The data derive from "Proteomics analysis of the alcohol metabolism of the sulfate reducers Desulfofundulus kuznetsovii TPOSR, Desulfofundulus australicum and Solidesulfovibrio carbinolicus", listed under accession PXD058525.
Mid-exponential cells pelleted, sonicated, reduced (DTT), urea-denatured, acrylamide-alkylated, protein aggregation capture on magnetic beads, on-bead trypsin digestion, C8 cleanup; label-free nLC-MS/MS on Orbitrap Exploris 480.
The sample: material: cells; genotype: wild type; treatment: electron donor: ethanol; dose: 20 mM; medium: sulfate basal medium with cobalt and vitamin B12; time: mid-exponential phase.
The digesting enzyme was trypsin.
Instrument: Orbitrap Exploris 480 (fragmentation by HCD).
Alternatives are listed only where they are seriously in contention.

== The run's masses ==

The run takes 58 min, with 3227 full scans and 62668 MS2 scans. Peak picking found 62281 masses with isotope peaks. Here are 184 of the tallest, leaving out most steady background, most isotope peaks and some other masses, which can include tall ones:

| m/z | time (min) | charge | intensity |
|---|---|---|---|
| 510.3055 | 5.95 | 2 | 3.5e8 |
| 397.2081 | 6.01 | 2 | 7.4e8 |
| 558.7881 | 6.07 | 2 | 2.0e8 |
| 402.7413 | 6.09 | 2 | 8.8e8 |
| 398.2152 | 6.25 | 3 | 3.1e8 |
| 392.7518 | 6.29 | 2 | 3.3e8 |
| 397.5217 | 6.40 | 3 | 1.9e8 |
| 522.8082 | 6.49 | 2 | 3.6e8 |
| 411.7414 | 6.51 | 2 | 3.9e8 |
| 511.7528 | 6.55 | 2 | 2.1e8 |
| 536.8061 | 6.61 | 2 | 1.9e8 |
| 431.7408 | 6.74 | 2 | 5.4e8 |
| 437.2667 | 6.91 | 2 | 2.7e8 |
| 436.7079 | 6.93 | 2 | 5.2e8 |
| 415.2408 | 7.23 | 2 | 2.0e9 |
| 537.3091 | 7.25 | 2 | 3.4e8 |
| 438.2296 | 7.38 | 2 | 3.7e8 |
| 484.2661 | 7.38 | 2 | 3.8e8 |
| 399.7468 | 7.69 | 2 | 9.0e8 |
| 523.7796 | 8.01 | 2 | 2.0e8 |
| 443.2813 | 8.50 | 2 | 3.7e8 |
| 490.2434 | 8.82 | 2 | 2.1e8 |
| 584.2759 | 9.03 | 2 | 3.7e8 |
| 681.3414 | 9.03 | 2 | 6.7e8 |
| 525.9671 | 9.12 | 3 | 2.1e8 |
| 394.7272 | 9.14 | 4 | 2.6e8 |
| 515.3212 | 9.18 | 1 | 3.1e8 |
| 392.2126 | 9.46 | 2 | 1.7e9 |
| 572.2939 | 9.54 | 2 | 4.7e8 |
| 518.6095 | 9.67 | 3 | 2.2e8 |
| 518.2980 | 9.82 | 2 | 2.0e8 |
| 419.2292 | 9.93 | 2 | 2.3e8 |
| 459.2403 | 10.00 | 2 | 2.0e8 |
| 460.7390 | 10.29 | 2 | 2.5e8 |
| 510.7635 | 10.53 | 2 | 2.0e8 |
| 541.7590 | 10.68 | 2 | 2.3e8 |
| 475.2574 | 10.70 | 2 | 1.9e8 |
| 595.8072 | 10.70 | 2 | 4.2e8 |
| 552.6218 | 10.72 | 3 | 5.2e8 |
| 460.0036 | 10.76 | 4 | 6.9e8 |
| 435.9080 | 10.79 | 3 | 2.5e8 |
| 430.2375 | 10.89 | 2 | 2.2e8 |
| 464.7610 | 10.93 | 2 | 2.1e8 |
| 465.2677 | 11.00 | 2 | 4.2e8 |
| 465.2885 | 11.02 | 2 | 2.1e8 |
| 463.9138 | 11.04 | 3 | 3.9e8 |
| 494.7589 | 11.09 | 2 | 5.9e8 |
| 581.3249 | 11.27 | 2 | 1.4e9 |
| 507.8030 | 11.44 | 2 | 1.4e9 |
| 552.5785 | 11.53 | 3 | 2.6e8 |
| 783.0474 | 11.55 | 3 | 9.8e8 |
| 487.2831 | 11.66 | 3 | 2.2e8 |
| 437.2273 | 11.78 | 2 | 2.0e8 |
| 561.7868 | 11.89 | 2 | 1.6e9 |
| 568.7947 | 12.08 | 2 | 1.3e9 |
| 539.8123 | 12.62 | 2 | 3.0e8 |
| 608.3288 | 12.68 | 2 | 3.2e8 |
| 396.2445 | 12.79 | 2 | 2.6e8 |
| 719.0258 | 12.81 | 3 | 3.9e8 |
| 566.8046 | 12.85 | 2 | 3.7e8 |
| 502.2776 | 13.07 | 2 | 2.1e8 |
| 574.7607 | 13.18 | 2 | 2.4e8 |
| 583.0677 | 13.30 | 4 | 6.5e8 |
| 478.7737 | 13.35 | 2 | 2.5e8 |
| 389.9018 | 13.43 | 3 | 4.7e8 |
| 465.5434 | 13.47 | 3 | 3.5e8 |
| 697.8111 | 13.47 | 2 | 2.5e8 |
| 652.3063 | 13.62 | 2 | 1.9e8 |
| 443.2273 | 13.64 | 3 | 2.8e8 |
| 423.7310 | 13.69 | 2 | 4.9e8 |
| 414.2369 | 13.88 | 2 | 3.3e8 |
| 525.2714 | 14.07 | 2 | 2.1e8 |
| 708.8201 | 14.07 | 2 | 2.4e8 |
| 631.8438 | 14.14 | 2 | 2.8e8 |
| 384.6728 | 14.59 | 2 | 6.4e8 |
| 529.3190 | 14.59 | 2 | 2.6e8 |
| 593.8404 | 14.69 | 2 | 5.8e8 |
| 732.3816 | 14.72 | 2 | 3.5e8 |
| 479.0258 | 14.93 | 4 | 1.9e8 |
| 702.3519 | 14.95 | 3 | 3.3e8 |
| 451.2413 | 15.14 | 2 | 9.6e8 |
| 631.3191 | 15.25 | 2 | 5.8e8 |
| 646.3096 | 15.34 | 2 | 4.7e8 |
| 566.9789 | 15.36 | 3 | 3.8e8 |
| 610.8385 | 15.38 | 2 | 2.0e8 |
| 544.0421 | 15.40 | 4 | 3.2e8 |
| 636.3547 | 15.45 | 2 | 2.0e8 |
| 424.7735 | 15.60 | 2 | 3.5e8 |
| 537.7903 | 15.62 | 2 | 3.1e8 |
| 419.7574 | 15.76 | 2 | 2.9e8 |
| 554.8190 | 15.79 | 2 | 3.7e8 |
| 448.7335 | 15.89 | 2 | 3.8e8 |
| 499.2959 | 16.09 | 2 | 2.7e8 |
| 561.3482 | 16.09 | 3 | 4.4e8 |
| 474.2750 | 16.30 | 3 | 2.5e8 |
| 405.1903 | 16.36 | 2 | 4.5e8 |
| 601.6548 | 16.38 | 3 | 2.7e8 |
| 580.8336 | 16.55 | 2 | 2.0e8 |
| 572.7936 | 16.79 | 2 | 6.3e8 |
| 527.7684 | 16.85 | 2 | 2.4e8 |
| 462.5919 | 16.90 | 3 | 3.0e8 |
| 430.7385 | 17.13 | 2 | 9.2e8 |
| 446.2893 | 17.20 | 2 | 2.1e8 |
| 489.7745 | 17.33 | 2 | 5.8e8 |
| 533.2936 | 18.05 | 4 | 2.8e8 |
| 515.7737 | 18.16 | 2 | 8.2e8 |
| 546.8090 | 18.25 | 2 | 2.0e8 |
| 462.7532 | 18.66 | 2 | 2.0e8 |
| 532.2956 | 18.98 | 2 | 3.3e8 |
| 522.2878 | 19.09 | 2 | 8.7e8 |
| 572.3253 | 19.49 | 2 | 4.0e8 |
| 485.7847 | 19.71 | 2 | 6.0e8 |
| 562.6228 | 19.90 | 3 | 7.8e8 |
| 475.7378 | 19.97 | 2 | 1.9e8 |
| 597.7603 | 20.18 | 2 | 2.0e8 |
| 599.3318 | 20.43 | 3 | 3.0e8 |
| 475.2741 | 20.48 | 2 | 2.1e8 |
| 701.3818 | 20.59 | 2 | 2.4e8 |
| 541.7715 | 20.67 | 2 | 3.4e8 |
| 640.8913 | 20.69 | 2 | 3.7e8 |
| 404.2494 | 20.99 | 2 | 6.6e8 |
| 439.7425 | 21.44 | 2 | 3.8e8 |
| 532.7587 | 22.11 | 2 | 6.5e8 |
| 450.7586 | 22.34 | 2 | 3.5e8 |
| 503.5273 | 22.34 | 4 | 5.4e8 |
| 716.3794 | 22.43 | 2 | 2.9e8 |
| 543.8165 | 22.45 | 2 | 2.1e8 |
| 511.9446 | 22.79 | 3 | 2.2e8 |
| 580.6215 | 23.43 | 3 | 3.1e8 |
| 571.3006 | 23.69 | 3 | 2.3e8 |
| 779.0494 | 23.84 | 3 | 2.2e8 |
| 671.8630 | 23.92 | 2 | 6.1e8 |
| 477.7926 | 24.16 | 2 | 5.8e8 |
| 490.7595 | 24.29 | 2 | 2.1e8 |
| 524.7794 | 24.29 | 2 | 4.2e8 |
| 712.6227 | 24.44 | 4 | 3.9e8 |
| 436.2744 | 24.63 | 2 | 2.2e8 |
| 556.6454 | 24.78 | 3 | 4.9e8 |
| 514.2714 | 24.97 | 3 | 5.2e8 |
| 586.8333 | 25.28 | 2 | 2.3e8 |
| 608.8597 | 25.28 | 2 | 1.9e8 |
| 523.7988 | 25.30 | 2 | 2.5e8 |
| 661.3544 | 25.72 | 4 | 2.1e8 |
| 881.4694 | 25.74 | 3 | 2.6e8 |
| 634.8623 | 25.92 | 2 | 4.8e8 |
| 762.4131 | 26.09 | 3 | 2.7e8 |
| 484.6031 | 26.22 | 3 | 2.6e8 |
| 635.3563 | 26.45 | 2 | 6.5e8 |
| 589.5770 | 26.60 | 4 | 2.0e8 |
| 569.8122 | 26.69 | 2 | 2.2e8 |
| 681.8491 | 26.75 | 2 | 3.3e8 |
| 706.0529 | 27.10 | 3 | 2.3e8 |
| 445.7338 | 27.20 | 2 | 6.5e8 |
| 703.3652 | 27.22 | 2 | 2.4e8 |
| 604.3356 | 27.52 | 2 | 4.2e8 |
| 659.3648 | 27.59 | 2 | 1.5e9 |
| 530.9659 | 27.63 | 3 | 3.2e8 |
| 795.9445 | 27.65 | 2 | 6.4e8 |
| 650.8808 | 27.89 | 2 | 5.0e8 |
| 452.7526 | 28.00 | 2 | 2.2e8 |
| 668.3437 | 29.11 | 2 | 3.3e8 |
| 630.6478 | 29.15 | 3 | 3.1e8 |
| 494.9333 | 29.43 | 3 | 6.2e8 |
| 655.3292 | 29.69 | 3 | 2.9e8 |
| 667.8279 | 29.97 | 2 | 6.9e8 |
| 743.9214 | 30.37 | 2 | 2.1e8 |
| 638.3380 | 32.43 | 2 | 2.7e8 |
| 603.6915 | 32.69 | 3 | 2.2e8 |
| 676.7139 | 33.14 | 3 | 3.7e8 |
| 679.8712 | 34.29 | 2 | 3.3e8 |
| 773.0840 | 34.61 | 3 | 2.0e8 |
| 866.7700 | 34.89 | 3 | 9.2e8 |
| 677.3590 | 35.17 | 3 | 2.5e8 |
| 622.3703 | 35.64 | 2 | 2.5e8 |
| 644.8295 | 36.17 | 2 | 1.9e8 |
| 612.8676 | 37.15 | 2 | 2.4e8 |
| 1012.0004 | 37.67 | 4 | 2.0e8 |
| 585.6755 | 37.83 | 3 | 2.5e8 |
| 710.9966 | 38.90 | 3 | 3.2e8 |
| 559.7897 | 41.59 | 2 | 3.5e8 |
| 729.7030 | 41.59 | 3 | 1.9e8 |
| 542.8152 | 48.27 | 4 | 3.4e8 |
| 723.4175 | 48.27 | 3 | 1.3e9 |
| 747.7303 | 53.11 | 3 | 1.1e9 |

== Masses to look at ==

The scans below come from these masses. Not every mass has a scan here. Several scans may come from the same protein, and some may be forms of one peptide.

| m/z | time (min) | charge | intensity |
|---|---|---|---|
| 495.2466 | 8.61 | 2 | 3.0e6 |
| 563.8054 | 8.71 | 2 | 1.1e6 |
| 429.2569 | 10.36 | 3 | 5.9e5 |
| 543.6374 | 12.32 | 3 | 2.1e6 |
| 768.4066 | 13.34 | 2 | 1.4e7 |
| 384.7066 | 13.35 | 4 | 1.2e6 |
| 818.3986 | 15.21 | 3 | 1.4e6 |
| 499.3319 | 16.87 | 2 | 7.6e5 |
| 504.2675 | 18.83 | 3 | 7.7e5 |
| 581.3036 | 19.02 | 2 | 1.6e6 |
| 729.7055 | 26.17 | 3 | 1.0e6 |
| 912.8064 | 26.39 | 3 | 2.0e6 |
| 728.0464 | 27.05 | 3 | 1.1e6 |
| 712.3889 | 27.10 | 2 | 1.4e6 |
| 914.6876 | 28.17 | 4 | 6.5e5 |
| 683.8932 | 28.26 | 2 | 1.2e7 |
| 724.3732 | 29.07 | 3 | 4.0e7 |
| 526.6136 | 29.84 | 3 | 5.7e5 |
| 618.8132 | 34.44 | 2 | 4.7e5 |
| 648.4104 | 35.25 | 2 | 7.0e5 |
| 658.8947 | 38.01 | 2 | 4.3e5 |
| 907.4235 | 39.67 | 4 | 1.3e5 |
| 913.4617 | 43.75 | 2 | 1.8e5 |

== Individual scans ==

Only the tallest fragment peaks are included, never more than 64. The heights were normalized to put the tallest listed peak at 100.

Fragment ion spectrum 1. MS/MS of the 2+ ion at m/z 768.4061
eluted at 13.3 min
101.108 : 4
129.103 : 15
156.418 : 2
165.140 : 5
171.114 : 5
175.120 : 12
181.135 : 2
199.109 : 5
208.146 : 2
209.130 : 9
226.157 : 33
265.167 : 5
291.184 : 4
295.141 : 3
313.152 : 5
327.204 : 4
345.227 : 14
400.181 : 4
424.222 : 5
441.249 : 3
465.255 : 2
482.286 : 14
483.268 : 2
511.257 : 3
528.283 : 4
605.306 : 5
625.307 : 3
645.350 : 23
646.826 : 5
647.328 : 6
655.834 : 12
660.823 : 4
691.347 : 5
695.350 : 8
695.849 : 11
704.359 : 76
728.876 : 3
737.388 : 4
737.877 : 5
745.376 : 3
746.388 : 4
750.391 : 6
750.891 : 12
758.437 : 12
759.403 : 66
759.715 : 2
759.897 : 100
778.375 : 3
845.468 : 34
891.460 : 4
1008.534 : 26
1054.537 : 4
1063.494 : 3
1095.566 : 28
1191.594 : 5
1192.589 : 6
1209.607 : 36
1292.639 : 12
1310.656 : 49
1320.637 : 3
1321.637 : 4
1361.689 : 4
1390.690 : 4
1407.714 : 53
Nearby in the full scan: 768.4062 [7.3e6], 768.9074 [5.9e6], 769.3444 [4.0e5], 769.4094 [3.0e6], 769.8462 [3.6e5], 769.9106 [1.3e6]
ID: KPTNSYSIYHGIR
How sure: 99%
From: glutamate synthase (NADPH) (C3Y92_19825, A0A4P6HRP5, Solidesulfovibrio carbinolicus)
Matched peaks:
  101.108 a1
  171.114 int. GI
  175.120 y1
  199.109 int. PT
  208.146 b2-H2O
  209.130 b2-NH3
  226.157 b2
  295.141 int. PTN-H2O
  313.152 int. PTN
  327.204 b3
  345.227 y3
  424.222 b4-NH3
  441.249 b4
  465.255 y4-NH3
  482.286 y4
  511.257 b5-NH3
  528.283 b5
  605.306 y10^2
  645.350 y5
  646.826 y11-H2O^2
  647.328 y11-H2O^2 isotope
  655.834 y11^2
  691.347 b6
  695.350 y12-H2O^2
  695.849 y12-NH3^2
  704.359 y12^2
  758.437 y6
  759.403 p-H2O^2
  759.897 p-NH3^2
  778.375 b7
  845.468 y7
  891.460 b8
  1008.534 y8
  1054.537 b9
  1095.566 y9
  1191.594 b10
  1192.589 y10-NH3
  1209.607 y10
  1292.639 y11-H2O
  1310.656 y11
  1361.689 b12
  1390.690 y12-NH3
  1407.714 y12

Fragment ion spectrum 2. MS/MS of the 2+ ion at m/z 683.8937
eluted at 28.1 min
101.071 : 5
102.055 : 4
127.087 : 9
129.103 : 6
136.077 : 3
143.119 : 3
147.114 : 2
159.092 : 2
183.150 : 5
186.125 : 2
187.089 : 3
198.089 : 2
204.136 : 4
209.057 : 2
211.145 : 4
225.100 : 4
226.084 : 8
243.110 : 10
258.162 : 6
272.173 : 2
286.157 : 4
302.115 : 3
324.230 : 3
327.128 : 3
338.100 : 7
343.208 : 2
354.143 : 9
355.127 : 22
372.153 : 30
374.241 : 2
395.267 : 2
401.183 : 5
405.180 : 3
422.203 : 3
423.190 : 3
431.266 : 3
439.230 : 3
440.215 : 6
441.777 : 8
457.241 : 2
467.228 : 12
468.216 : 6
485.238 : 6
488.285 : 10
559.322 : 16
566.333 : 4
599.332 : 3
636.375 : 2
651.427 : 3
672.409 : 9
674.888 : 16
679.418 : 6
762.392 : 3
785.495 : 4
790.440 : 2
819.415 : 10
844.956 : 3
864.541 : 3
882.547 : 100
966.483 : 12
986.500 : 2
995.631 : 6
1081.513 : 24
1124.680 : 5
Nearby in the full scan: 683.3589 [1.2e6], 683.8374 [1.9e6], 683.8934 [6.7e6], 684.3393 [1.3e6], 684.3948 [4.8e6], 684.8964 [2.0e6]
ID: QNEIPLIAGGGIGK
How sure: 99%
From: glutamate synthase (NADPH) (C3Y92_19825, A0A4P6HRP5, Solidesulfovibrio carbinolicus)
Matched peaks:
  101.071 a1
  102.055 imm E
  129.103 y1-H2O
  147.114 y1
  183.150 int. IP-CO
  186.125 y2-H2O
  204.136 y2
  211.145 int. IP
  225.100 b2-H2O
  226.084 b2-NH3
  243.110 b2
  324.230 int. IPL
  354.143 b3-H2O
  355.127 b3-NH3
  372.153 b3
  374.241 y4
  395.267 int. PLIA
  431.266 y5
  441.777 y10^2
  457.241 a4
  467.228 b4-H2O
  468.216 b4-NH3
  485.238 b4
  488.285 y6
  559.322 y7
  672.409 y8
  674.888 p-H2O^2
  785.495 y9
  882.547 y10
  995.631 y11
  1124.680 y12
Probably co-isolated: VWDFGYQQAPR/2 at m/z 683.84, with y2 272.173, b2 286.157, y3 343.208, b3 401.183, y5 599.332, y6 762.392, y7 819.415, y8 966.483, y9 1081.513

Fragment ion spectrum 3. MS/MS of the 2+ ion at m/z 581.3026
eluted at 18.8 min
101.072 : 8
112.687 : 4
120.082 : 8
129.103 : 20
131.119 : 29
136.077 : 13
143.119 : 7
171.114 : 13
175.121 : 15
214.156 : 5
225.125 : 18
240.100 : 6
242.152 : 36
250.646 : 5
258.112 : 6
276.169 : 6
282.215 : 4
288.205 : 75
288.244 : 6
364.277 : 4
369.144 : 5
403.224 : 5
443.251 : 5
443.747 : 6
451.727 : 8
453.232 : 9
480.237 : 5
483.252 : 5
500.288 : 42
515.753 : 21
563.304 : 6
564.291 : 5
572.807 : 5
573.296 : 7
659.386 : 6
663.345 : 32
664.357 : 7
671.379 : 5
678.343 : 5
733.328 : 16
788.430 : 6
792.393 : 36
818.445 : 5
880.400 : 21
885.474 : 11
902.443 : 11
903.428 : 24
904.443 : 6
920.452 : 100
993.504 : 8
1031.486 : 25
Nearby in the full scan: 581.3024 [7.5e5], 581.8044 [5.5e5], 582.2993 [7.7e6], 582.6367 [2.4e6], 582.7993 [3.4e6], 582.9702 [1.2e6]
ID: LQQEYPDLR
How sure: 99%
From: histidine kinase (C3Y92_00890, A0A4P6HFE3, Solidesulfovibrio carbinolicus)
Matched peaks:
  101.072 imm Q
  136.077 imm Y
  175.121 y1
  214.156 a2
  225.125 b2-NH3
  240.100 int. QE-H2O
  242.152 b2
  250.646 y4^2
  258.112 int. QE
  288.205 y2
  403.224 y3
  451.727 y7-H2O^2
  483.252 y4-NH3
  500.288 y4
  515.753 y8-H2O^2
  663.345 y5
  792.393 y6
  902.443 y7-H2O
  903.428 y7-NH3
  920.452 y7
  1031.486 y8-NH3

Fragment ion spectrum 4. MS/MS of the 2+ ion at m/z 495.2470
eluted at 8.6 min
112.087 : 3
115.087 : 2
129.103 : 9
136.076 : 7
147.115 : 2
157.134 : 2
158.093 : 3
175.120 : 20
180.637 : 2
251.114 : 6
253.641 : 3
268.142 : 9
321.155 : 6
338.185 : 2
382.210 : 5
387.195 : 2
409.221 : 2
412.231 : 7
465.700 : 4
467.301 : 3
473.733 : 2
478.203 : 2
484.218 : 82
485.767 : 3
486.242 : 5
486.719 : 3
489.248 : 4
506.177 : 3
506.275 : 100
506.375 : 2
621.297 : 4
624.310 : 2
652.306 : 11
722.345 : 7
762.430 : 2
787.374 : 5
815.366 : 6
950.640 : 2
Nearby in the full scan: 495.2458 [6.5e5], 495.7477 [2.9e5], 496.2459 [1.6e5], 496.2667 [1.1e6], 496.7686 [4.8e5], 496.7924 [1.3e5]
ID: [Gln->pyro-Glu]-QRTDPAYR
How sure: 99%
From: glutamate synthase (NADPH) (C3Y92_19825, A0A4P6HRP5, Solidesulfovibrio carbinolicus)
Matched peaks:
  112.087 imm R-NH3
  136.076 imm Y
  158.093 y1-NH3
  175.120 y1
  251.114 b2-NH3
  253.641 y4^2
  268.142 b2
  321.155 y2-NH3
  338.185 y2
  409.221 y3
  484.218 b4
  486.242 p-H2O^2
  489.248 y4-NH3
  506.275 y4
  621.297 y5
  624.310 a6
  652.306 b6
  722.345 y6
  787.374 a7
  815.366 b7

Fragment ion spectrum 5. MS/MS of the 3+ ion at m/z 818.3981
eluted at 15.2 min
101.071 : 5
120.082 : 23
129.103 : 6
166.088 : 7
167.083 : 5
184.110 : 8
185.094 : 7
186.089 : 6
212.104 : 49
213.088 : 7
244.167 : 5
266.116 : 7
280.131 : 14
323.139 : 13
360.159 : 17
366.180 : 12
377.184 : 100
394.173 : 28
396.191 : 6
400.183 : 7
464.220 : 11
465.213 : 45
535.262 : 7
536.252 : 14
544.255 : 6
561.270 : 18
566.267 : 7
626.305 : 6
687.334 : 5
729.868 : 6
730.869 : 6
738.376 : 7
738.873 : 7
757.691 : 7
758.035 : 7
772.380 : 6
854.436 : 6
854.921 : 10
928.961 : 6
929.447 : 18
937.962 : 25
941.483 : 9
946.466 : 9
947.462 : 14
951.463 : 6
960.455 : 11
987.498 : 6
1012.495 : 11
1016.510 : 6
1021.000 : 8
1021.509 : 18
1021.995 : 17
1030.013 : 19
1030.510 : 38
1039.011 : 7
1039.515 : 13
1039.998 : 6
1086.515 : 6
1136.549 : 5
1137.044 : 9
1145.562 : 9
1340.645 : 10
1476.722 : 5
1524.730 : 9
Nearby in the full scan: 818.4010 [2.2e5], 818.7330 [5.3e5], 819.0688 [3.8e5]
ID: QGPGAAAPDKAGKDQTPASGSPSPNF
How sure: 90%
From: Uncharacterized protein (C3Y92_00700, A0A4P6HH85, Solidesulfovibrio carbinolicus)
Matched peaks:
  101.071 a1
  120.082 imm F
  166.088 y1
  167.083 int. SP-H2O
  184.110 int. PN-CO
  185.094 int. SP
  186.089 b2
  212.104 int. PN
  213.088 int. PD
  266.116 b3-NH3
  280.131 y2
  323.139 b4-NH3
  360.159 y3-NH3
  377.184 y3
  394.173 b5-NH3
  396.191 int. PSPN
  400.183 int. PASGS
  464.220 y4
  465.213 b6-NH3
  535.262 b7-H2O
  536.252 b7-NH3
  544.255 y5-NH3
  561.270 y5
  738.376 b16-H2O^2
  738.873 b16-NH3^2
  937.962 b21-H2O^2
  946.466 b11-H2O
  947.462 b11-NH3
  960.455 y10
  1021.509 b12
  1021.995 y21^2
  1030.013 b23-H2O^2
  1030.510 b23-NH3^2
  1039.011 b23^2
  1039.515 b23^2 isotope
  1476.722 b16-NH3

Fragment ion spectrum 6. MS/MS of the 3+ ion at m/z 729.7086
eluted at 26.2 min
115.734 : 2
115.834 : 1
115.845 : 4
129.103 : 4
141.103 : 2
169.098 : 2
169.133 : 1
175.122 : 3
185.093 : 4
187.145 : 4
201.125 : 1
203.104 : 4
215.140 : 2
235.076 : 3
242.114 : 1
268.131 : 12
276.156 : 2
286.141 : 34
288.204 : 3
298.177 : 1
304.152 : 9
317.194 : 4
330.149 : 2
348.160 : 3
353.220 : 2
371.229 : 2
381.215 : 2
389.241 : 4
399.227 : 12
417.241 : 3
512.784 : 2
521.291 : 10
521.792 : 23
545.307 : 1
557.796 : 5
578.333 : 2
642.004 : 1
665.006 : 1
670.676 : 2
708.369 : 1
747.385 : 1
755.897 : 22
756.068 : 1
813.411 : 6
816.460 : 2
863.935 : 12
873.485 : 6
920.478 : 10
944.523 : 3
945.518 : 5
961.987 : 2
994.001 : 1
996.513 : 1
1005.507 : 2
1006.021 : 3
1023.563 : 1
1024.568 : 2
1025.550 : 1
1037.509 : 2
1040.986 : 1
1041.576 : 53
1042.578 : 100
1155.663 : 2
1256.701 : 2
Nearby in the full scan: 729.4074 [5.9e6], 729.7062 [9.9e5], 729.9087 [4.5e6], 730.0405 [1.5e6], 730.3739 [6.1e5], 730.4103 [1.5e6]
ID: ISM[Oxidation]LTDPALDAGRHEFELR
How sure: 99%
From: glutamate synthase (NADPH) (C3Y92_19825, A0A4P6HRP5, Solidesulfovibrio carbinolicus)
Matched peaks:
  175.122 y1
  201.125 b2
  288.204 y2
  330.149 b3-H2O
  348.160 b3
  557.796 y9^2
  708.369 p-CH4SO^3
  747.385 y13-NH3^2
  755.897 y13^2
  813.411 y14^2
  863.935 y15^2
  920.478 y16^2
  994.001 y17^2
  1005.507 y18-CH4SO^2
  1037.509 y18^2
Probably co-isolated: TTTIPAGGTILDAAR/2 at m/z 729.40, with b2 203.104, b3 304.152, y3 317.194, b4 417.241, y5 545.307, y8 816.460, y9 873.485, y10 944.523, y11 1041.576

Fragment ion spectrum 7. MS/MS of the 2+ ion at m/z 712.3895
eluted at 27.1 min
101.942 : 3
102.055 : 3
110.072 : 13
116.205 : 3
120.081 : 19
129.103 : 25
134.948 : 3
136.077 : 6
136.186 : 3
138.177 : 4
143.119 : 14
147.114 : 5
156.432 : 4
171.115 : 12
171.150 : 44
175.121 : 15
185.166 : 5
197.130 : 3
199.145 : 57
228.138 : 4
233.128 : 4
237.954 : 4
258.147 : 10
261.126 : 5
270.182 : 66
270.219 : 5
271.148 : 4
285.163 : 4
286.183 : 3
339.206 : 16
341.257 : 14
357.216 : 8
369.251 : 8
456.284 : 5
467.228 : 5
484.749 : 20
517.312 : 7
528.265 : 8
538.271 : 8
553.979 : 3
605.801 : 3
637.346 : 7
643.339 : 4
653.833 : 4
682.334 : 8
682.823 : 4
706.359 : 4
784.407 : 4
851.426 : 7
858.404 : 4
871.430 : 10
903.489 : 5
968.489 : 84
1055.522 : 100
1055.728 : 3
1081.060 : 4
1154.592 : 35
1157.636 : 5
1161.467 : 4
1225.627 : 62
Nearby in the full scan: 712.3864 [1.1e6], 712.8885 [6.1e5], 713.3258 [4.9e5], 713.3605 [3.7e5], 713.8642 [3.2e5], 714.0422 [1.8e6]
ID: VVAVSPSFVAYER
How sure: 99%
From: histidine kinase (C3Y92_00890, A0A4P6HFE3, Solidesulfovibrio carbinolicus)
Matched peaks:
  102.055 imm E
  120.081 imm F
  136.077 imm Y
  143.119 int. VA-CO
  171.115 int. VA
  171.150 a2
  175.121 y1
  199.145 b2
  258.147 int. AVS
  270.182 b3
  341.257 a4
  357.216 int. VAVS
  369.251 b4
  456.284 b5
  467.228 y3
  484.749 y8^2
  528.265 y9^2
  538.271 y4
  784.407 y6
  871.430 y7
  968.489 y8
  1055.522 y9
  1154.592 y10
  1225.627 y11

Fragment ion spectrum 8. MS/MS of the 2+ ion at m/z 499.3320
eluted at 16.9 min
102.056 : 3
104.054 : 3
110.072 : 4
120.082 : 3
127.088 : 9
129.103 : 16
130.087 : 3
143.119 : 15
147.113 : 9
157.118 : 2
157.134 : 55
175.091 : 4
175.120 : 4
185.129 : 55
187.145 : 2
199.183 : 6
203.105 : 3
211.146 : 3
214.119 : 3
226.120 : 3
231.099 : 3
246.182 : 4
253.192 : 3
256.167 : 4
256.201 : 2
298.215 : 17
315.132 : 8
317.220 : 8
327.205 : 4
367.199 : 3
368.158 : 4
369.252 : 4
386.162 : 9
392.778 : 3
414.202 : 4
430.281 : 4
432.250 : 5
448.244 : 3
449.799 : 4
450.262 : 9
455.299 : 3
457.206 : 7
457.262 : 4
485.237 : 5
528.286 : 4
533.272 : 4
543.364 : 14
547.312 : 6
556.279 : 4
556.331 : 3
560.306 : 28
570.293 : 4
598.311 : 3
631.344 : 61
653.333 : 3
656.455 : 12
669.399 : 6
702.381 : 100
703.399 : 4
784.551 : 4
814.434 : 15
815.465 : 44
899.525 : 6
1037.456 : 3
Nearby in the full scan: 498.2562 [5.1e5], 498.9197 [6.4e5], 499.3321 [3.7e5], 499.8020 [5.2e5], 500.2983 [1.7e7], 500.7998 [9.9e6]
ID: VNKLIAAIR
How sure: 90%
From: glutamate synthase (NADPH) (C3Y92_19825, A0A4P6HRP5, Solidesulfovibrio carbinolicus)
Matched peaks:
  175.120 y1
  214.119 b2
  392.778 y7^2
  430.281 y4
  449.799 y8^2
  455.299 b4
  543.364 y5
  656.455 y6
  784.551 y7

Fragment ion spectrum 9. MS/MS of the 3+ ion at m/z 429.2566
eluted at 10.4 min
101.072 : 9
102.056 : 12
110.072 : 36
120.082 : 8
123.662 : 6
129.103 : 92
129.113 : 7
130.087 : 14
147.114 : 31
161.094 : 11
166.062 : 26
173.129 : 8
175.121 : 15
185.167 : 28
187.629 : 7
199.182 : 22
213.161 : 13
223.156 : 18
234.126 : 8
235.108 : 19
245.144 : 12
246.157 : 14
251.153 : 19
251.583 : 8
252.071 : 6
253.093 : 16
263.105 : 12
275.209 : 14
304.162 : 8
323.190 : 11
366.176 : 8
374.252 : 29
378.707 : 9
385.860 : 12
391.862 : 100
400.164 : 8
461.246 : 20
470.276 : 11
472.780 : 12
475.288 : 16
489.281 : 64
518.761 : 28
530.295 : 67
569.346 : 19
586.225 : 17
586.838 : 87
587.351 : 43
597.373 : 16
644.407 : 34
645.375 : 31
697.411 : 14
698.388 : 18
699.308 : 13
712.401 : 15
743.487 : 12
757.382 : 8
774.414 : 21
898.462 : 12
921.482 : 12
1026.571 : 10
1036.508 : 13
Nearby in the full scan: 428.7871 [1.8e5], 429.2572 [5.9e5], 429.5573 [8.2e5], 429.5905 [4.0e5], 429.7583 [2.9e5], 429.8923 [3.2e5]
ID: LLDREALAEKK
How sure: 98%
From: 8-amino-7-ketopelargonate synthase (bioF, A0A4P6HJD4, Solidesulfovibrio carbinolicus)
Matched peaks:
  102.056 imm E
  129.103 y1-H2O
  129.113 imm R
  130.087 y1-NH3
  147.114 y1
  199.182 a2
  275.209 y2
  470.276 int. REAL
  472.780 y8^2
  475.288 y4
  530.295 y9^2
  586.838 y10^2
  698.388 b6

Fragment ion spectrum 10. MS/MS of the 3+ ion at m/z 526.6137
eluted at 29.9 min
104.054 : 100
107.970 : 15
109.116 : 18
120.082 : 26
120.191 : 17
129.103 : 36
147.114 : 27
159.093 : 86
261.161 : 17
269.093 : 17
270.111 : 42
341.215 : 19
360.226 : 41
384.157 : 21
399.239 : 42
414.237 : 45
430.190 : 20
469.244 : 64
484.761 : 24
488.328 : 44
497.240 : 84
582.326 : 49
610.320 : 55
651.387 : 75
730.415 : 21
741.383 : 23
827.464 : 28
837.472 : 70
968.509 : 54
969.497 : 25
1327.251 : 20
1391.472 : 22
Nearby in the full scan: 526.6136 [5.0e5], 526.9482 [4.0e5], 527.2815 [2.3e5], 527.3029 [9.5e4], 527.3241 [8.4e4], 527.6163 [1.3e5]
ID: PGDGGLLMWYKVNK
How sure: 99%
From: glutamate synthase (NADPH) (C3Y92_19825, A0A4P6HRP5, Solidesulfovibrio carbinolicus)
Matched peaks:
  104.054 imm M
  129.103 y1-H2O
  147.114 y1
  159.093 imm W
  261.161 y2
  270.111 b3
  360.226 y3
  384.157 b5
  469.244 a6
  484.761 y7^2
  488.328 y4
  497.240 b6
  582.326 a7
  610.320 b7
  651.387 y5
  837.472 y6
  968.509 y7

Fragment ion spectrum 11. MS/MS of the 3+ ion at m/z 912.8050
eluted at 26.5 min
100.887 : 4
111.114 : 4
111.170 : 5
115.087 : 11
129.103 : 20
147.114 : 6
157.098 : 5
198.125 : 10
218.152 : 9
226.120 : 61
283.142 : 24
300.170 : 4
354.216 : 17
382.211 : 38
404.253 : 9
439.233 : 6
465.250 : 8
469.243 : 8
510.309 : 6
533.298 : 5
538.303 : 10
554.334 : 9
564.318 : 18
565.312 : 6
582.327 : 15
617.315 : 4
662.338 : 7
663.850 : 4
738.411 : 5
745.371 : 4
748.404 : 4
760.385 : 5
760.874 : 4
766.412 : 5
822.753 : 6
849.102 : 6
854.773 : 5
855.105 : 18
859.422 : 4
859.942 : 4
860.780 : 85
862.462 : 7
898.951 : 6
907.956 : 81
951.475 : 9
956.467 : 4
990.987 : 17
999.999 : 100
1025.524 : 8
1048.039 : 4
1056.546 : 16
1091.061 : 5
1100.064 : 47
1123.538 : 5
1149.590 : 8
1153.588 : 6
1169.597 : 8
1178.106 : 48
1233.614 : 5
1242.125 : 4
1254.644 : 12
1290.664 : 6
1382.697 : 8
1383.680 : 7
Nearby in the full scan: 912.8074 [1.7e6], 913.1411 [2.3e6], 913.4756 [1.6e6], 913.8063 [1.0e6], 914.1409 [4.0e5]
ID: GVPQGVSLPSPPTHQTQYSIEESVAK
How sure: 99%
From: glutamate synthase (NADPH) (C3Y92_19825, A0A4P6HRP5, Solidesulfovibrio carbinolicus)
Matched peaks:
  129.103 a2
  147.114 y1
  157.098 b2
  198.125 int. PQ-CO
  218.152 y2
  226.120 int. PQ
  283.142 int. PQG
  354.216 a4
  382.211 b4
  404.253 y4
  439.233 b5
  469.243 int. PQGVS
  510.309 a6
  533.298 y5
  538.303 b6
  582.327 int. PQGVSL
  662.338 y6
  738.411 b8
  760.385 y13^2
  859.422 y15^2
  860.780 y24^3
  862.462 y8
  898.951 y16-H2O^2
  907.956 y16^2
  951.475 y17^2
  990.987 y18-H2O^2
  999.999 y18^2
  1025.524 y9
  1048.039 y19-NH3^2
  1056.546 y19^2
  1091.061 y20-H2O^2
  1100.064 y20^2
  1149.590 y21^2
  1153.588 y10
  1169.597 y22-NH3^2
  1178.106 y22^2
  1233.614 y23-NH3^2
  1242.125 y23^2
  1254.644 y11
  1290.664 y24^2
  1382.697 y12

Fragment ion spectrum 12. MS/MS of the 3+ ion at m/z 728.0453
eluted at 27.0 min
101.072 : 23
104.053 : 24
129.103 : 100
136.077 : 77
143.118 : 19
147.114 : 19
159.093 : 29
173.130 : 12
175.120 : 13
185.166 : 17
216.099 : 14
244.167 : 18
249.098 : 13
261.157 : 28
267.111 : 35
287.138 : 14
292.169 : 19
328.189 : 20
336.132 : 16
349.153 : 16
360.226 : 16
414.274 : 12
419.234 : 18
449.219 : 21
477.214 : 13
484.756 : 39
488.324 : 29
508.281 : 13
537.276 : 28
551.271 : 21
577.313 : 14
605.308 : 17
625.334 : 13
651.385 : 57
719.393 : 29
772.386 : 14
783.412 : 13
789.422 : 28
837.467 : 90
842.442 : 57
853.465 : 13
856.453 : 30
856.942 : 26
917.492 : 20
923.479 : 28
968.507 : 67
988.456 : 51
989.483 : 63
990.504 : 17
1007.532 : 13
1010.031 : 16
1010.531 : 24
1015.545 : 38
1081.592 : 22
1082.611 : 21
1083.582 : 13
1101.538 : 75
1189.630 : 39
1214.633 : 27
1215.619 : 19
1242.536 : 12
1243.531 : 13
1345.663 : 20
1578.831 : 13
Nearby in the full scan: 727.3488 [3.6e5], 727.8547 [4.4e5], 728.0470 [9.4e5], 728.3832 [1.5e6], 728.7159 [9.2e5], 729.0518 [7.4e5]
Compared with scan 10, this peptide measures about 604.29 Da heavier. The peaks in common include that scan's y1, y2, y3, y4, y5, y6, y7 and y7^2. Shifted by that mass: scan 10's b5 to 988.456 (b11 here), b6 to 1101.538 (b12 here), b7 to 1214.633 (b13 here).
ID: YGQGAKPGDGGLLMWYKVNK
How sure: 99%
From: glutamate synthase (NADPH) (C3Y92_19825, A0A4P6HRP5, Solidesulfovibrio carbinolicus)
Matched peaks:
  101.072 imm Q
  104.053 imm M
  129.103 y1-H2O
  136.077 imm Y
  147.114 y1
  159.093 imm W
  261.157 y2
  292.169 int. YK
  349.153 b3
  360.226 y3
  419.234 y6^2
  449.219 a5
  477.214 b5
  484.756 y7^2
  488.324 y4
  551.271 b12^2
  577.313 a6
  605.308 b6
  651.385 y5
  789.422 y14^2
  837.467 y6
  853.465 y15^2
  917.492 y17^2
  968.507 y7
  988.456 b11
  1010.031 y19^2
  1010.531 y19^2 isotope
  1081.592 y8
  1101.538 b12
  1214.633 b13
  1345.663 b14

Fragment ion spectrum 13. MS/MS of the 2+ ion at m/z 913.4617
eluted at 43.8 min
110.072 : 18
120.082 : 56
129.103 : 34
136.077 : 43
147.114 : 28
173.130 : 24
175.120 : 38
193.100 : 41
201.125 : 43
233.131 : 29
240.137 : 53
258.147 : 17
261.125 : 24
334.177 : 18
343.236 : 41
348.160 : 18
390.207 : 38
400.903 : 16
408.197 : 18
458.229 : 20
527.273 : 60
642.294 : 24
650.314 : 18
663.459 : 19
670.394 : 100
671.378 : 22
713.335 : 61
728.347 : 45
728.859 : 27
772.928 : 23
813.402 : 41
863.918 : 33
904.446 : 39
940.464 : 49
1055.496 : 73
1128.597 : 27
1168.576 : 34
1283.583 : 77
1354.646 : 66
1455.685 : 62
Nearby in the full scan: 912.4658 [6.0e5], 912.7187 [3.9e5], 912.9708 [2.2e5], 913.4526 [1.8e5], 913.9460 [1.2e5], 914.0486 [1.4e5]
ID: no confident match

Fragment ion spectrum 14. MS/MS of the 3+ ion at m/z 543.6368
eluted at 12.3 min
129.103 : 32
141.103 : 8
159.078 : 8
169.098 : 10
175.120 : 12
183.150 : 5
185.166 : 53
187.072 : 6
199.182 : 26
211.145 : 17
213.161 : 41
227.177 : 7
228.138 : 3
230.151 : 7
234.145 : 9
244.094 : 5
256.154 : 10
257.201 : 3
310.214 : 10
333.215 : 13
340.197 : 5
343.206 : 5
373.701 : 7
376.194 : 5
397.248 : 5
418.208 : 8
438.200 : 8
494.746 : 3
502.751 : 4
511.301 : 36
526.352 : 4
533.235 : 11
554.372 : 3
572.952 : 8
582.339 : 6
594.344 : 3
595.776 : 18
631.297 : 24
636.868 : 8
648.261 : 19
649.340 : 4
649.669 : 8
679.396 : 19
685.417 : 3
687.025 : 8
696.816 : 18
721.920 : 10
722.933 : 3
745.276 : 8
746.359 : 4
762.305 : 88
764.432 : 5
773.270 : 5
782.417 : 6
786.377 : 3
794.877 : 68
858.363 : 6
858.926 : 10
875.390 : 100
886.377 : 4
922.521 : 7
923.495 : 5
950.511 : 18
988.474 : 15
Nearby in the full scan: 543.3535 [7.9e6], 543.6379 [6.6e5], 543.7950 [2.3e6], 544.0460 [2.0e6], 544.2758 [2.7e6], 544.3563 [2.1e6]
ID: DAGIARPTPAPAPAPAR
How sure: 99%
From: histidine kinase (C3Y92_00890, A0A4P6HFE3, Solidesulfovibrio carbinolicus)
Matched peaks:
  159.078 a2
  175.120 y1
  187.072 b2
  244.094 b3
  256.154 y5^2
  340.197 y7^2
  343.206 y3
  511.301 y5
  582.339 y6
  636.868 y13^2
  679.396 y7
  721.920 y15^2
  782.417 b8
  922.521 a10
  950.511 b10

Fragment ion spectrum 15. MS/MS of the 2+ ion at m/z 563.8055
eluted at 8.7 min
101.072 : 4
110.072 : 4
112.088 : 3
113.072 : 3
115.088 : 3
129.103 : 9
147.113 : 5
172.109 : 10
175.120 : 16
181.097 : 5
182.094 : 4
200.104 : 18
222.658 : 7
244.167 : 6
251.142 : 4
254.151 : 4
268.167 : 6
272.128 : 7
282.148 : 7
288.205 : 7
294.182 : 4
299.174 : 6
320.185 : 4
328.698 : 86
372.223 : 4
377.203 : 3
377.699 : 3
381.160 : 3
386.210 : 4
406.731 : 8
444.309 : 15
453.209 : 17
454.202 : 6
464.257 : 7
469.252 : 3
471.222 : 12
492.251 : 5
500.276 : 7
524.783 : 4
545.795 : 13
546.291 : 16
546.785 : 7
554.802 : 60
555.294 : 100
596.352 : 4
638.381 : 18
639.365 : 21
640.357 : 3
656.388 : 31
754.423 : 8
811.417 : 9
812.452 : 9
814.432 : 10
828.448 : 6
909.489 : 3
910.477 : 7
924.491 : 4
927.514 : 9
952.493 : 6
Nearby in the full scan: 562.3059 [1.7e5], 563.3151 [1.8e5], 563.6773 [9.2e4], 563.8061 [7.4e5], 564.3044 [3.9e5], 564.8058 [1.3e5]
ID: QAVGDPDRIR
How sure: 99%
From: histidine kinase (C3Y92_00890, A0A4P6HFE3, Solidesulfovibrio carbinolicus)
Matched peaks:
  101.072 a1
  112.088 imm R-NH3
  172.109 a2
  175.120 y1
  182.094 b2-H2O
  200.104 b2
  272.128 int. VGD
  282.148 b3-NH3
  288.205 y2
  299.174 b3
  320.185 y5-NH3^2
  328.698 y5^2
  377.203 y6-H2O^2
  377.699 y6-NH3^2
  386.210 y6^2
  444.309 y3
  453.209 b5-H2O
  454.202 b5-NH3
  464.257 y8^2
  471.222 b5
  554.802 p-H2O^2
  555.294 p-NH3^2
  638.381 y5-H2O
  639.365 y5-NH3
  656.388 y5
  811.417 y7-NH3
  828.448 y7
  909.489 y8-H2O
  910.477 y8-NH3
  924.491 a9
  927.514 y8
  952.493 b9

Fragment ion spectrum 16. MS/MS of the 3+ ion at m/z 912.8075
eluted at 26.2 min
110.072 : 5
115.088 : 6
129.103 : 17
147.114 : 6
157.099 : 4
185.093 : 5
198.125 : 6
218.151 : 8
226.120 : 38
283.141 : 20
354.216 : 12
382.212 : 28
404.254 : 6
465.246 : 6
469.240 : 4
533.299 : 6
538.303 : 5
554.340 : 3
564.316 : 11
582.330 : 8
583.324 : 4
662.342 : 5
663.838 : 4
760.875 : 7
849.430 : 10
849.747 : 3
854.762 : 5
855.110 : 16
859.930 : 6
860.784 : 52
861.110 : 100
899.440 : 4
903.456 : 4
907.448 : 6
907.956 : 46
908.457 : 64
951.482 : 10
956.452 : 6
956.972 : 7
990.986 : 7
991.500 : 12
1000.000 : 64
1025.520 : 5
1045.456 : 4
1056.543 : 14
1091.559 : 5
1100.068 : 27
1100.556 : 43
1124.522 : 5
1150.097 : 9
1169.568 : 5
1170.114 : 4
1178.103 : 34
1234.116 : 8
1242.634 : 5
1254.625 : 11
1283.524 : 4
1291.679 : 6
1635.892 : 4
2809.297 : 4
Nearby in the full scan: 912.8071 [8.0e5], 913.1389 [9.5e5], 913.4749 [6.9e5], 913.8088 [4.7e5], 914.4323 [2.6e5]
Same precursor as scan 11 and at about the same time. Shared peaks include that scan's y9, y11, y16^2, y17^2, y18^2, y19^2, y20^2 and y22^2.
ID: GVPQGVSLPSPPTHQTQYSIEESVAK
How sure: 99%
From: glutamate synthase (NADPH) (C3Y92_19825, A0A4P6HRP5, Solidesulfovibrio carbinolicus)
Matched peaks:
  110.072 imm H
  129.103 a2
  147.114 y1
  157.099 b2
  218.151 y2
  283.141 int. PQG
  354.216 a4
  382.212 b4
  404.254 y4
  533.299 y5
  538.303 b6
  582.330 int. PQGVSL
  662.342 y6
  899.440 y16-NH3^2
  907.956 y16^2
  908.457 y16^2 isotope
  951.482 y17^2
  990.986 y18-H2O^2
  1000.000 y18^2
  1025.520 y9
  1056.543 y19^2
  1100.068 y20^2
  1178.103 y22^2
  1254.625 y11

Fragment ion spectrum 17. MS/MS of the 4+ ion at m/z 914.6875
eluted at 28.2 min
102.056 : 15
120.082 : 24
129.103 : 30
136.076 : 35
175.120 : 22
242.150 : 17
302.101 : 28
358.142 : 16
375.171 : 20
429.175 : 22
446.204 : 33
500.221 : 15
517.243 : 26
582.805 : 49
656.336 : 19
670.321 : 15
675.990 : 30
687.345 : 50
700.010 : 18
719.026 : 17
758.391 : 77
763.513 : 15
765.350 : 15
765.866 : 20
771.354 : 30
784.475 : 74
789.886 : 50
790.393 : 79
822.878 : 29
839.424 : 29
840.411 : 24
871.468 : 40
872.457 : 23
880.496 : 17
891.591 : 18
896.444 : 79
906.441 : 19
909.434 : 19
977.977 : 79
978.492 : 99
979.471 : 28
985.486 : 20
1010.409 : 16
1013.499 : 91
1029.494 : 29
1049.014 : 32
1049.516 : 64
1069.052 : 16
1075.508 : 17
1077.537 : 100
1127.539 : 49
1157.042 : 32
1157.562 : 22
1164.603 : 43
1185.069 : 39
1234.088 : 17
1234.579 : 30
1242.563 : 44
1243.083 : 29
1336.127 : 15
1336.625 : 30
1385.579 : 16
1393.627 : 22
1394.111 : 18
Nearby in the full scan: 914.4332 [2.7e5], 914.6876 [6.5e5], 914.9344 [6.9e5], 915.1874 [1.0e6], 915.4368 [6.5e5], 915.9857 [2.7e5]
ID: NPYAAGLAIDGEDGGTGAAYNVSMNHMGHPIATNLR
How sure: 90%
From: glutamate synthase (NADPH) (C3Y92_19825, A0A4P6HRP5, Solidesulfovibrio carbinolicus)
Matched peaks:
  102.056 imm E
  136.076 imm Y
  175.120 y1
  242.150 int. AGL
  302.101 int. DGE
  358.142 b3-NH3
  375.171 b3
  429.175 b4-NH3
  446.204 b4
  500.221 b5-NH3
  517.243 b5
  670.321 b7-NH3
  675.990 y18^3
  687.345 b7
  758.391 b8
  784.475 y7
  789.886 y14^2
  790.393 y23^3
  839.424 y15^2
  871.468 b9
  896.444 y16^2
  977.977 y17^2
  1013.499 y18^2
  1049.014 y19^2
  1049.516 y19^2 isotope
  1077.537 y20^2
  1185.069 y23^2
  1234.088 y24-NH3^2
  1234.579 y24-NH3^2 isotope
  1242.563 y24^2

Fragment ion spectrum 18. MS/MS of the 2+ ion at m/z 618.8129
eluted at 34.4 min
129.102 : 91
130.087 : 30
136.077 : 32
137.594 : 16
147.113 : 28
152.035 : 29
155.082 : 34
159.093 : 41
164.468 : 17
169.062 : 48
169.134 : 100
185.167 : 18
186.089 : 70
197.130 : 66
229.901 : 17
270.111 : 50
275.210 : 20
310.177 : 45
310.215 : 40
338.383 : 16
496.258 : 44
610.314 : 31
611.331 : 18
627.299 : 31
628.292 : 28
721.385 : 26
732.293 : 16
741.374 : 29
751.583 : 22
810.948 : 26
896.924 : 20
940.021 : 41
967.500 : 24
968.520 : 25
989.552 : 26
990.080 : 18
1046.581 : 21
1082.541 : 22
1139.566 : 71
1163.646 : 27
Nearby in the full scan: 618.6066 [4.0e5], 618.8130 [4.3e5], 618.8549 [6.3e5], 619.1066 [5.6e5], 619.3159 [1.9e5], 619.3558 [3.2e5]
Compared with scan 10, the neutral mass is about 341.21 Da lighter. The peaks in common include scan 10's b3, b7 and y1. Moved by the same mass: that scan's y5 to 310.177 (y2 here), y6 to 496.258 (y3 here), y7 to 627.299 (y4 here).
ID: PGDGGLLMWYK
How sure: 99%
From: glutamate synthase (NADPH) (C3Y92_19825, A0A4P6HRP5, Solidesulfovibrio carbinolicus)
Matched peaks:
  129.102 y1-H2O
  130.087 y1-NH3
  136.077 imm Y
  147.113 y1
  155.082 b2
  159.093 imm W
  270.111 b3
  310.177 y2
  496.258 y3
  610.314 b7
  627.299 y4
  741.374 b8
  967.500 y8
  1082.541 y9
  1139.566 y10

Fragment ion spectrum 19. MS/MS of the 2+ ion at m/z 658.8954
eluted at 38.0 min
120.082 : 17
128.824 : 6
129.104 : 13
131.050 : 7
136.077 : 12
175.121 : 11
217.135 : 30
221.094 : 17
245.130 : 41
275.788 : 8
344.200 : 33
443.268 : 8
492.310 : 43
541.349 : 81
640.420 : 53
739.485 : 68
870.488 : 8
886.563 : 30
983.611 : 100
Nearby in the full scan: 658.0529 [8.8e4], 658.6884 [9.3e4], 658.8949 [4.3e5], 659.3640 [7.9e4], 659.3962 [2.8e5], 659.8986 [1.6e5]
ID: YGIPFVVPVAVR
How sure: 99%
From: ABC transporter substrate-binding protein (C3Y92_10905, A0A4P6HKE9, Solidesulfovibrio carbinolicus)
Matched peaks:
  120.082 imm F
  136.077 imm Y
  175.121 y1
  217.135 int. PF-CO
  221.094 b2
  245.130 int. PF
  344.200 int. PFV
  443.268 int. PFVV
  492.310 y9^2
  541.349 y5
  640.420 y6
  739.485 y7
  886.563 y8
  983.611 y9

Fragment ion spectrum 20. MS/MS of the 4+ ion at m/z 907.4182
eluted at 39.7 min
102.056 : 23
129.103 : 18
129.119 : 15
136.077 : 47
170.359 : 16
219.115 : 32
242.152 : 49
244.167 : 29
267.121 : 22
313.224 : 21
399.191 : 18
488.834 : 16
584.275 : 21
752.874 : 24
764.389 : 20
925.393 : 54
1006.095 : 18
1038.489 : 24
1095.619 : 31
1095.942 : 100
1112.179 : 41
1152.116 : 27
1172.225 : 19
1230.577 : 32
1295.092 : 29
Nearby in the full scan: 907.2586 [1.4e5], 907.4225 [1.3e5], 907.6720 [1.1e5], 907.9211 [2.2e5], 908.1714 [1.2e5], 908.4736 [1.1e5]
ID: unidentified

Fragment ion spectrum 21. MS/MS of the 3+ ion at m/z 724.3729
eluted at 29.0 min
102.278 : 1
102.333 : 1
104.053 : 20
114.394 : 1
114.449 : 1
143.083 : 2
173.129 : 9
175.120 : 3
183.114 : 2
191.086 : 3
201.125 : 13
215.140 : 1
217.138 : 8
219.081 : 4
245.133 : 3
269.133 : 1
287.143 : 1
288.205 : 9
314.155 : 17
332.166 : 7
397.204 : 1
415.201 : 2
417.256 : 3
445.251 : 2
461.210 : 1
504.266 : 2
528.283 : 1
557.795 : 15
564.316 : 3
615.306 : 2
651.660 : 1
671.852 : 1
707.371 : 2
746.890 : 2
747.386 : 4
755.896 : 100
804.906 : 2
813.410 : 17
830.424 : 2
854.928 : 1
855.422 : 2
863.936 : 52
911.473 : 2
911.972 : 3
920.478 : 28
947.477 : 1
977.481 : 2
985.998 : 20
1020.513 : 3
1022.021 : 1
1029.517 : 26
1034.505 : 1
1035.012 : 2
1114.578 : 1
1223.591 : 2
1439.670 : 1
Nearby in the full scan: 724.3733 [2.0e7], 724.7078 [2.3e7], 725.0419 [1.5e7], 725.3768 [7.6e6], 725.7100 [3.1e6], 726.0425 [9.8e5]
Relative to scan 6, the neutral mass is about 16.01 Da lighter. The peaks in common include that scan's b2, y1, y2, y9^2, y13^2, y14^2, y15^2 and y16^2. Shifted by that mass, divided by the ion's charge: that scan's y17^2 to 985.998, y18^2 to 1029.517.
ID: ISMLTDPALDAGRHEFELR
How sure: 99%
From: glutamate synthase (NADPH) (C3Y92_19825, A0A4P6HRP5, Solidesulfovibrio carbinolicus)
Matched peaks:
  104.053 imm M
  173.129 a2
  175.120 y1
  183.114 b2-H2O
  191.086 int. SM-CO
  201.125 b2
  215.140 int. LT
  217.138 int. ML-CO
  219.081 int. SM
  245.133 int. ML
  288.205 y2
  314.155 b3-H2O
  332.166 b3
  417.256 a4
  445.251 b4
  461.210 int. MLTD
  528.283 b5-H2O
  557.795 y9^2
  564.316 y4
  615.306 y10^2
  671.852 y11^2
  707.371 y12^2
  746.890 y13-H2O^2
  747.386 y13-NH3^2
  755.896 y13^2
  813.410 y14^2
  830.424 y6
  854.928 y15-H2O^2
  855.422 y15-NH3^2
  863.936 y15^2
  911.473 y16-H2O^2
  911.972 y16-NH3^2
  920.478 y16^2
  977.481 y17-NH3^2
  985.998 y17^2
  1020.513 y18-H2O^2
  1029.517 y18^2
  1114.578 y9

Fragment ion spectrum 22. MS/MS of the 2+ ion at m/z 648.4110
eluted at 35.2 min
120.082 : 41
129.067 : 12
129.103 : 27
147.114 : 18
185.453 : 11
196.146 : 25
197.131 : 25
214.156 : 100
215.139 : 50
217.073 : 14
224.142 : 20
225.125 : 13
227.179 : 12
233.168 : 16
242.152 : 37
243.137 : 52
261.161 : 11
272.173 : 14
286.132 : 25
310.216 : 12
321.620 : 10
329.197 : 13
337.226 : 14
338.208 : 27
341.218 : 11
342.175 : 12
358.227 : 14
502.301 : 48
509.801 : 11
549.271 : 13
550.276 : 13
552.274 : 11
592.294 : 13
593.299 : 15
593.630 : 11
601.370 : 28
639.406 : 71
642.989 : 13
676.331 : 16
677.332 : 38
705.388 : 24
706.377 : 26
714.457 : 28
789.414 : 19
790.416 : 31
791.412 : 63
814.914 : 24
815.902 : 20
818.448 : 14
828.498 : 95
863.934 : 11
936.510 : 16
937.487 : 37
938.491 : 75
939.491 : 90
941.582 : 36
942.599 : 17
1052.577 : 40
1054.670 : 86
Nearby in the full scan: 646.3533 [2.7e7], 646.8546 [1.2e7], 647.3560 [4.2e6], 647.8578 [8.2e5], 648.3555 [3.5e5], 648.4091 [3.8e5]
ID: QILINLVGNAIK
How sure: 98%
From: histidine kinase (C3Y92_00890, A0A4P6HFE3, Solidesulfovibrio carbinolicus)
Matched peaks:
  129.103 y1-H2O
  147.114 y1
  214.156 a2
  224.142 b2-H2O
  225.125 b2-NH3
  242.152 b2
  337.226 b3-H2O
  338.208 b3-NH3
  341.218 int. LIN
  502.301 y5
  601.370 y6
  639.406 p-H2O^2
  714.457 y7
  828.498 y8
  941.582 y9
  1054.670 y10

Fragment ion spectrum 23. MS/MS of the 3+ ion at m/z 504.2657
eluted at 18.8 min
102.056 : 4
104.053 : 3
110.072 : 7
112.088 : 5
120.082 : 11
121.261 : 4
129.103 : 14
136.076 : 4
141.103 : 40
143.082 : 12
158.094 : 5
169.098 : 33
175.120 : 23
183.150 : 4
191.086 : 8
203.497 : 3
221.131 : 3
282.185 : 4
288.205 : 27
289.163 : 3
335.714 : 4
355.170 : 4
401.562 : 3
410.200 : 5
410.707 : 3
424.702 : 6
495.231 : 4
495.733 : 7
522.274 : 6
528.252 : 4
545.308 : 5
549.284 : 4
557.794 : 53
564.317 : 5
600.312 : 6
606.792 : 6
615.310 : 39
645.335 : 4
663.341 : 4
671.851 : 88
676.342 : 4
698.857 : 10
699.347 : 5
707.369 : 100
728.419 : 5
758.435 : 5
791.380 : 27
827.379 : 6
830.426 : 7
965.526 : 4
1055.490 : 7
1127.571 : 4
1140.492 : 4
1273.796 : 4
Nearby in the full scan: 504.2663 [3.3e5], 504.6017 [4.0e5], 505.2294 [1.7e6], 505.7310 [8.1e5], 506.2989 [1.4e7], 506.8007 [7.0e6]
Against scan 21, the neutral mass is about 660.32 Da lighter. Shared peaks include scan 21's y1, y2, y4, y6, y9^2, y10^2, y11^2 and y12^2.
ID: PALDAGRHEFELR
How sure: 99%
From: glutamate synthase (NADPH) (C3Y92_19825, A0A4P6HRP5, Solidesulfovibrio carbinolicus)
Matched peaks:
  102.056 imm E
  110.072 imm H
  112.088 imm R-NH3
  120.082 imm F
  141.103 a2
  158.094 y1-NH3
  169.098 b2
  175.120 y1
  282.185 b3
  288.205 y2
  522.274 y8^2
  549.284 y9-NH3^2
  557.794 y9^2
  564.317 y4
  606.792 y10-NH3^2
  615.310 y10^2
  663.341 y11-NH3^2
  671.851 y11^2
  698.857 y12-NH3^2
  707.369 y12^2
  830.426 y6

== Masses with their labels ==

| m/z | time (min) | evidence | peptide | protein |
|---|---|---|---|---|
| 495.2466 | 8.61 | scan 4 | [Gln->pyro-Glu]-QRTDPAYR | glutamate synthase (NADPH) (A0A4P6HRP5) |
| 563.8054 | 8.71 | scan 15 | QAVGDPDRIR | histidine kinase (A0A4P6HFE3) |
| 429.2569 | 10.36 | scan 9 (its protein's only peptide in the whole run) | LLDREALAEKK | bioF (rests on one peptide) |
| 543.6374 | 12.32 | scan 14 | DAGIARPTPAPAPAPAR | histidine kinase (A0A4P6HFE3) |
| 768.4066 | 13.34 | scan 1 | KPTNSYSIYHGIR | glutamate synthase (NADPH) (A0A4P6HRP5) |
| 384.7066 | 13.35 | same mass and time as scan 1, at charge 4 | KPTNSYSIYHGIR | glutamate synthase (NADPH) (A0A4P6HRP5) |
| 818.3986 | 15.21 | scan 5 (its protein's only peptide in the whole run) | QGPGAAAPDKAGKDQTPASGSPSPNF | Uncharacterized protein (A0A4P6HH85) (rests on one peptide) |
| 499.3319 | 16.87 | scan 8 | VNKLIAAIR | glutamate synthase (NADPH) (A0A4P6HRP5) |
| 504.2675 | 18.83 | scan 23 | PALDAGRHEFELR | glutamate synthase (NADPH) (A0A4P6HRP5) |
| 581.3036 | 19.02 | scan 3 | LQQEYPDLR | histidine kinase (A0A4P6HFE3) |
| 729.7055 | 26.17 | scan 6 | ISM[Oxidation]LTDPALDAGRHEFELR | glutamate synthase (NADPH) (A0A4P6HRP5) |
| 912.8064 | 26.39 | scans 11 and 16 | GVPQGVSLPSPPTHQTQYSIEESVAK | glutamate synthase (NADPH) (A0A4P6HRP5) |
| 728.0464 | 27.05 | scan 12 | YGQGAKPGDGGLLMWYKVNK | glutamate synthase (NADPH) (A0A4P6HRP5) |
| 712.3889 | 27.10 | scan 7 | VVAVSPSFVAYER | histidine kinase (A0A4P6HFE3) |
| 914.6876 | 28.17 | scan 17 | NPYAAGLAIDGEDGGTGAAYNVSMNHMGHPIATNLR | glutamate synthase (NADPH) (A0A4P6HRP5) |
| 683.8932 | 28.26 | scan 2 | QNEIPLIAGGGIGK | glutamate synthase (NADPH) (A0A4P6HRP5) |
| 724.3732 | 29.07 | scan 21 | ISMLTDPALDAGRHEFELR | glutamate synthase (NADPH) (A0A4P6HRP5) |
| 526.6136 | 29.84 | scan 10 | PGDGGLLMWYKVNK | glutamate synthase (NADPH) (A0A4P6HRP5) |
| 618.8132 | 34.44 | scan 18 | PGDGGLLMWYK | glutamate synthase (NADPH) (A0A4P6HRP5) |
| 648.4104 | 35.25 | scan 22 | QILINLVGNAIK | histidine kinase (A0A4P6HFE3) |
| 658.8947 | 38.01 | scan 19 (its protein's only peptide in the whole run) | YGIPFVVPVAVR | ABC transporter substrate-binding protein (A0A4P6HKE9) (rests on one peptide) |
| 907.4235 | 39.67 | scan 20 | unknown | - |
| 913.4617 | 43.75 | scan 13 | unknown | - |

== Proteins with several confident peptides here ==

- Scans 1, 2, 4, 6, 8, 10, 11, 12, 16, 17, 18, 21 and 23: 11 peptides of glutamate synthase (NADPH) (C3Y92_19825, A0A4P6HRP5, Solidesulfovibrio carbinolicus). These scans cover residues 62-82, 141-159, 277-328, 363-398 and 410-423 of its 544 residues.
- Scans 3, 7, 14, 15 and 22: 5 peptides of histidine kinase (C3Y92_00890, A0A4P6HFE3, Solidesulfovibrio carbinolicus). These scans cover residues 160-181, 688-709 and 806-822 of its 977 residues.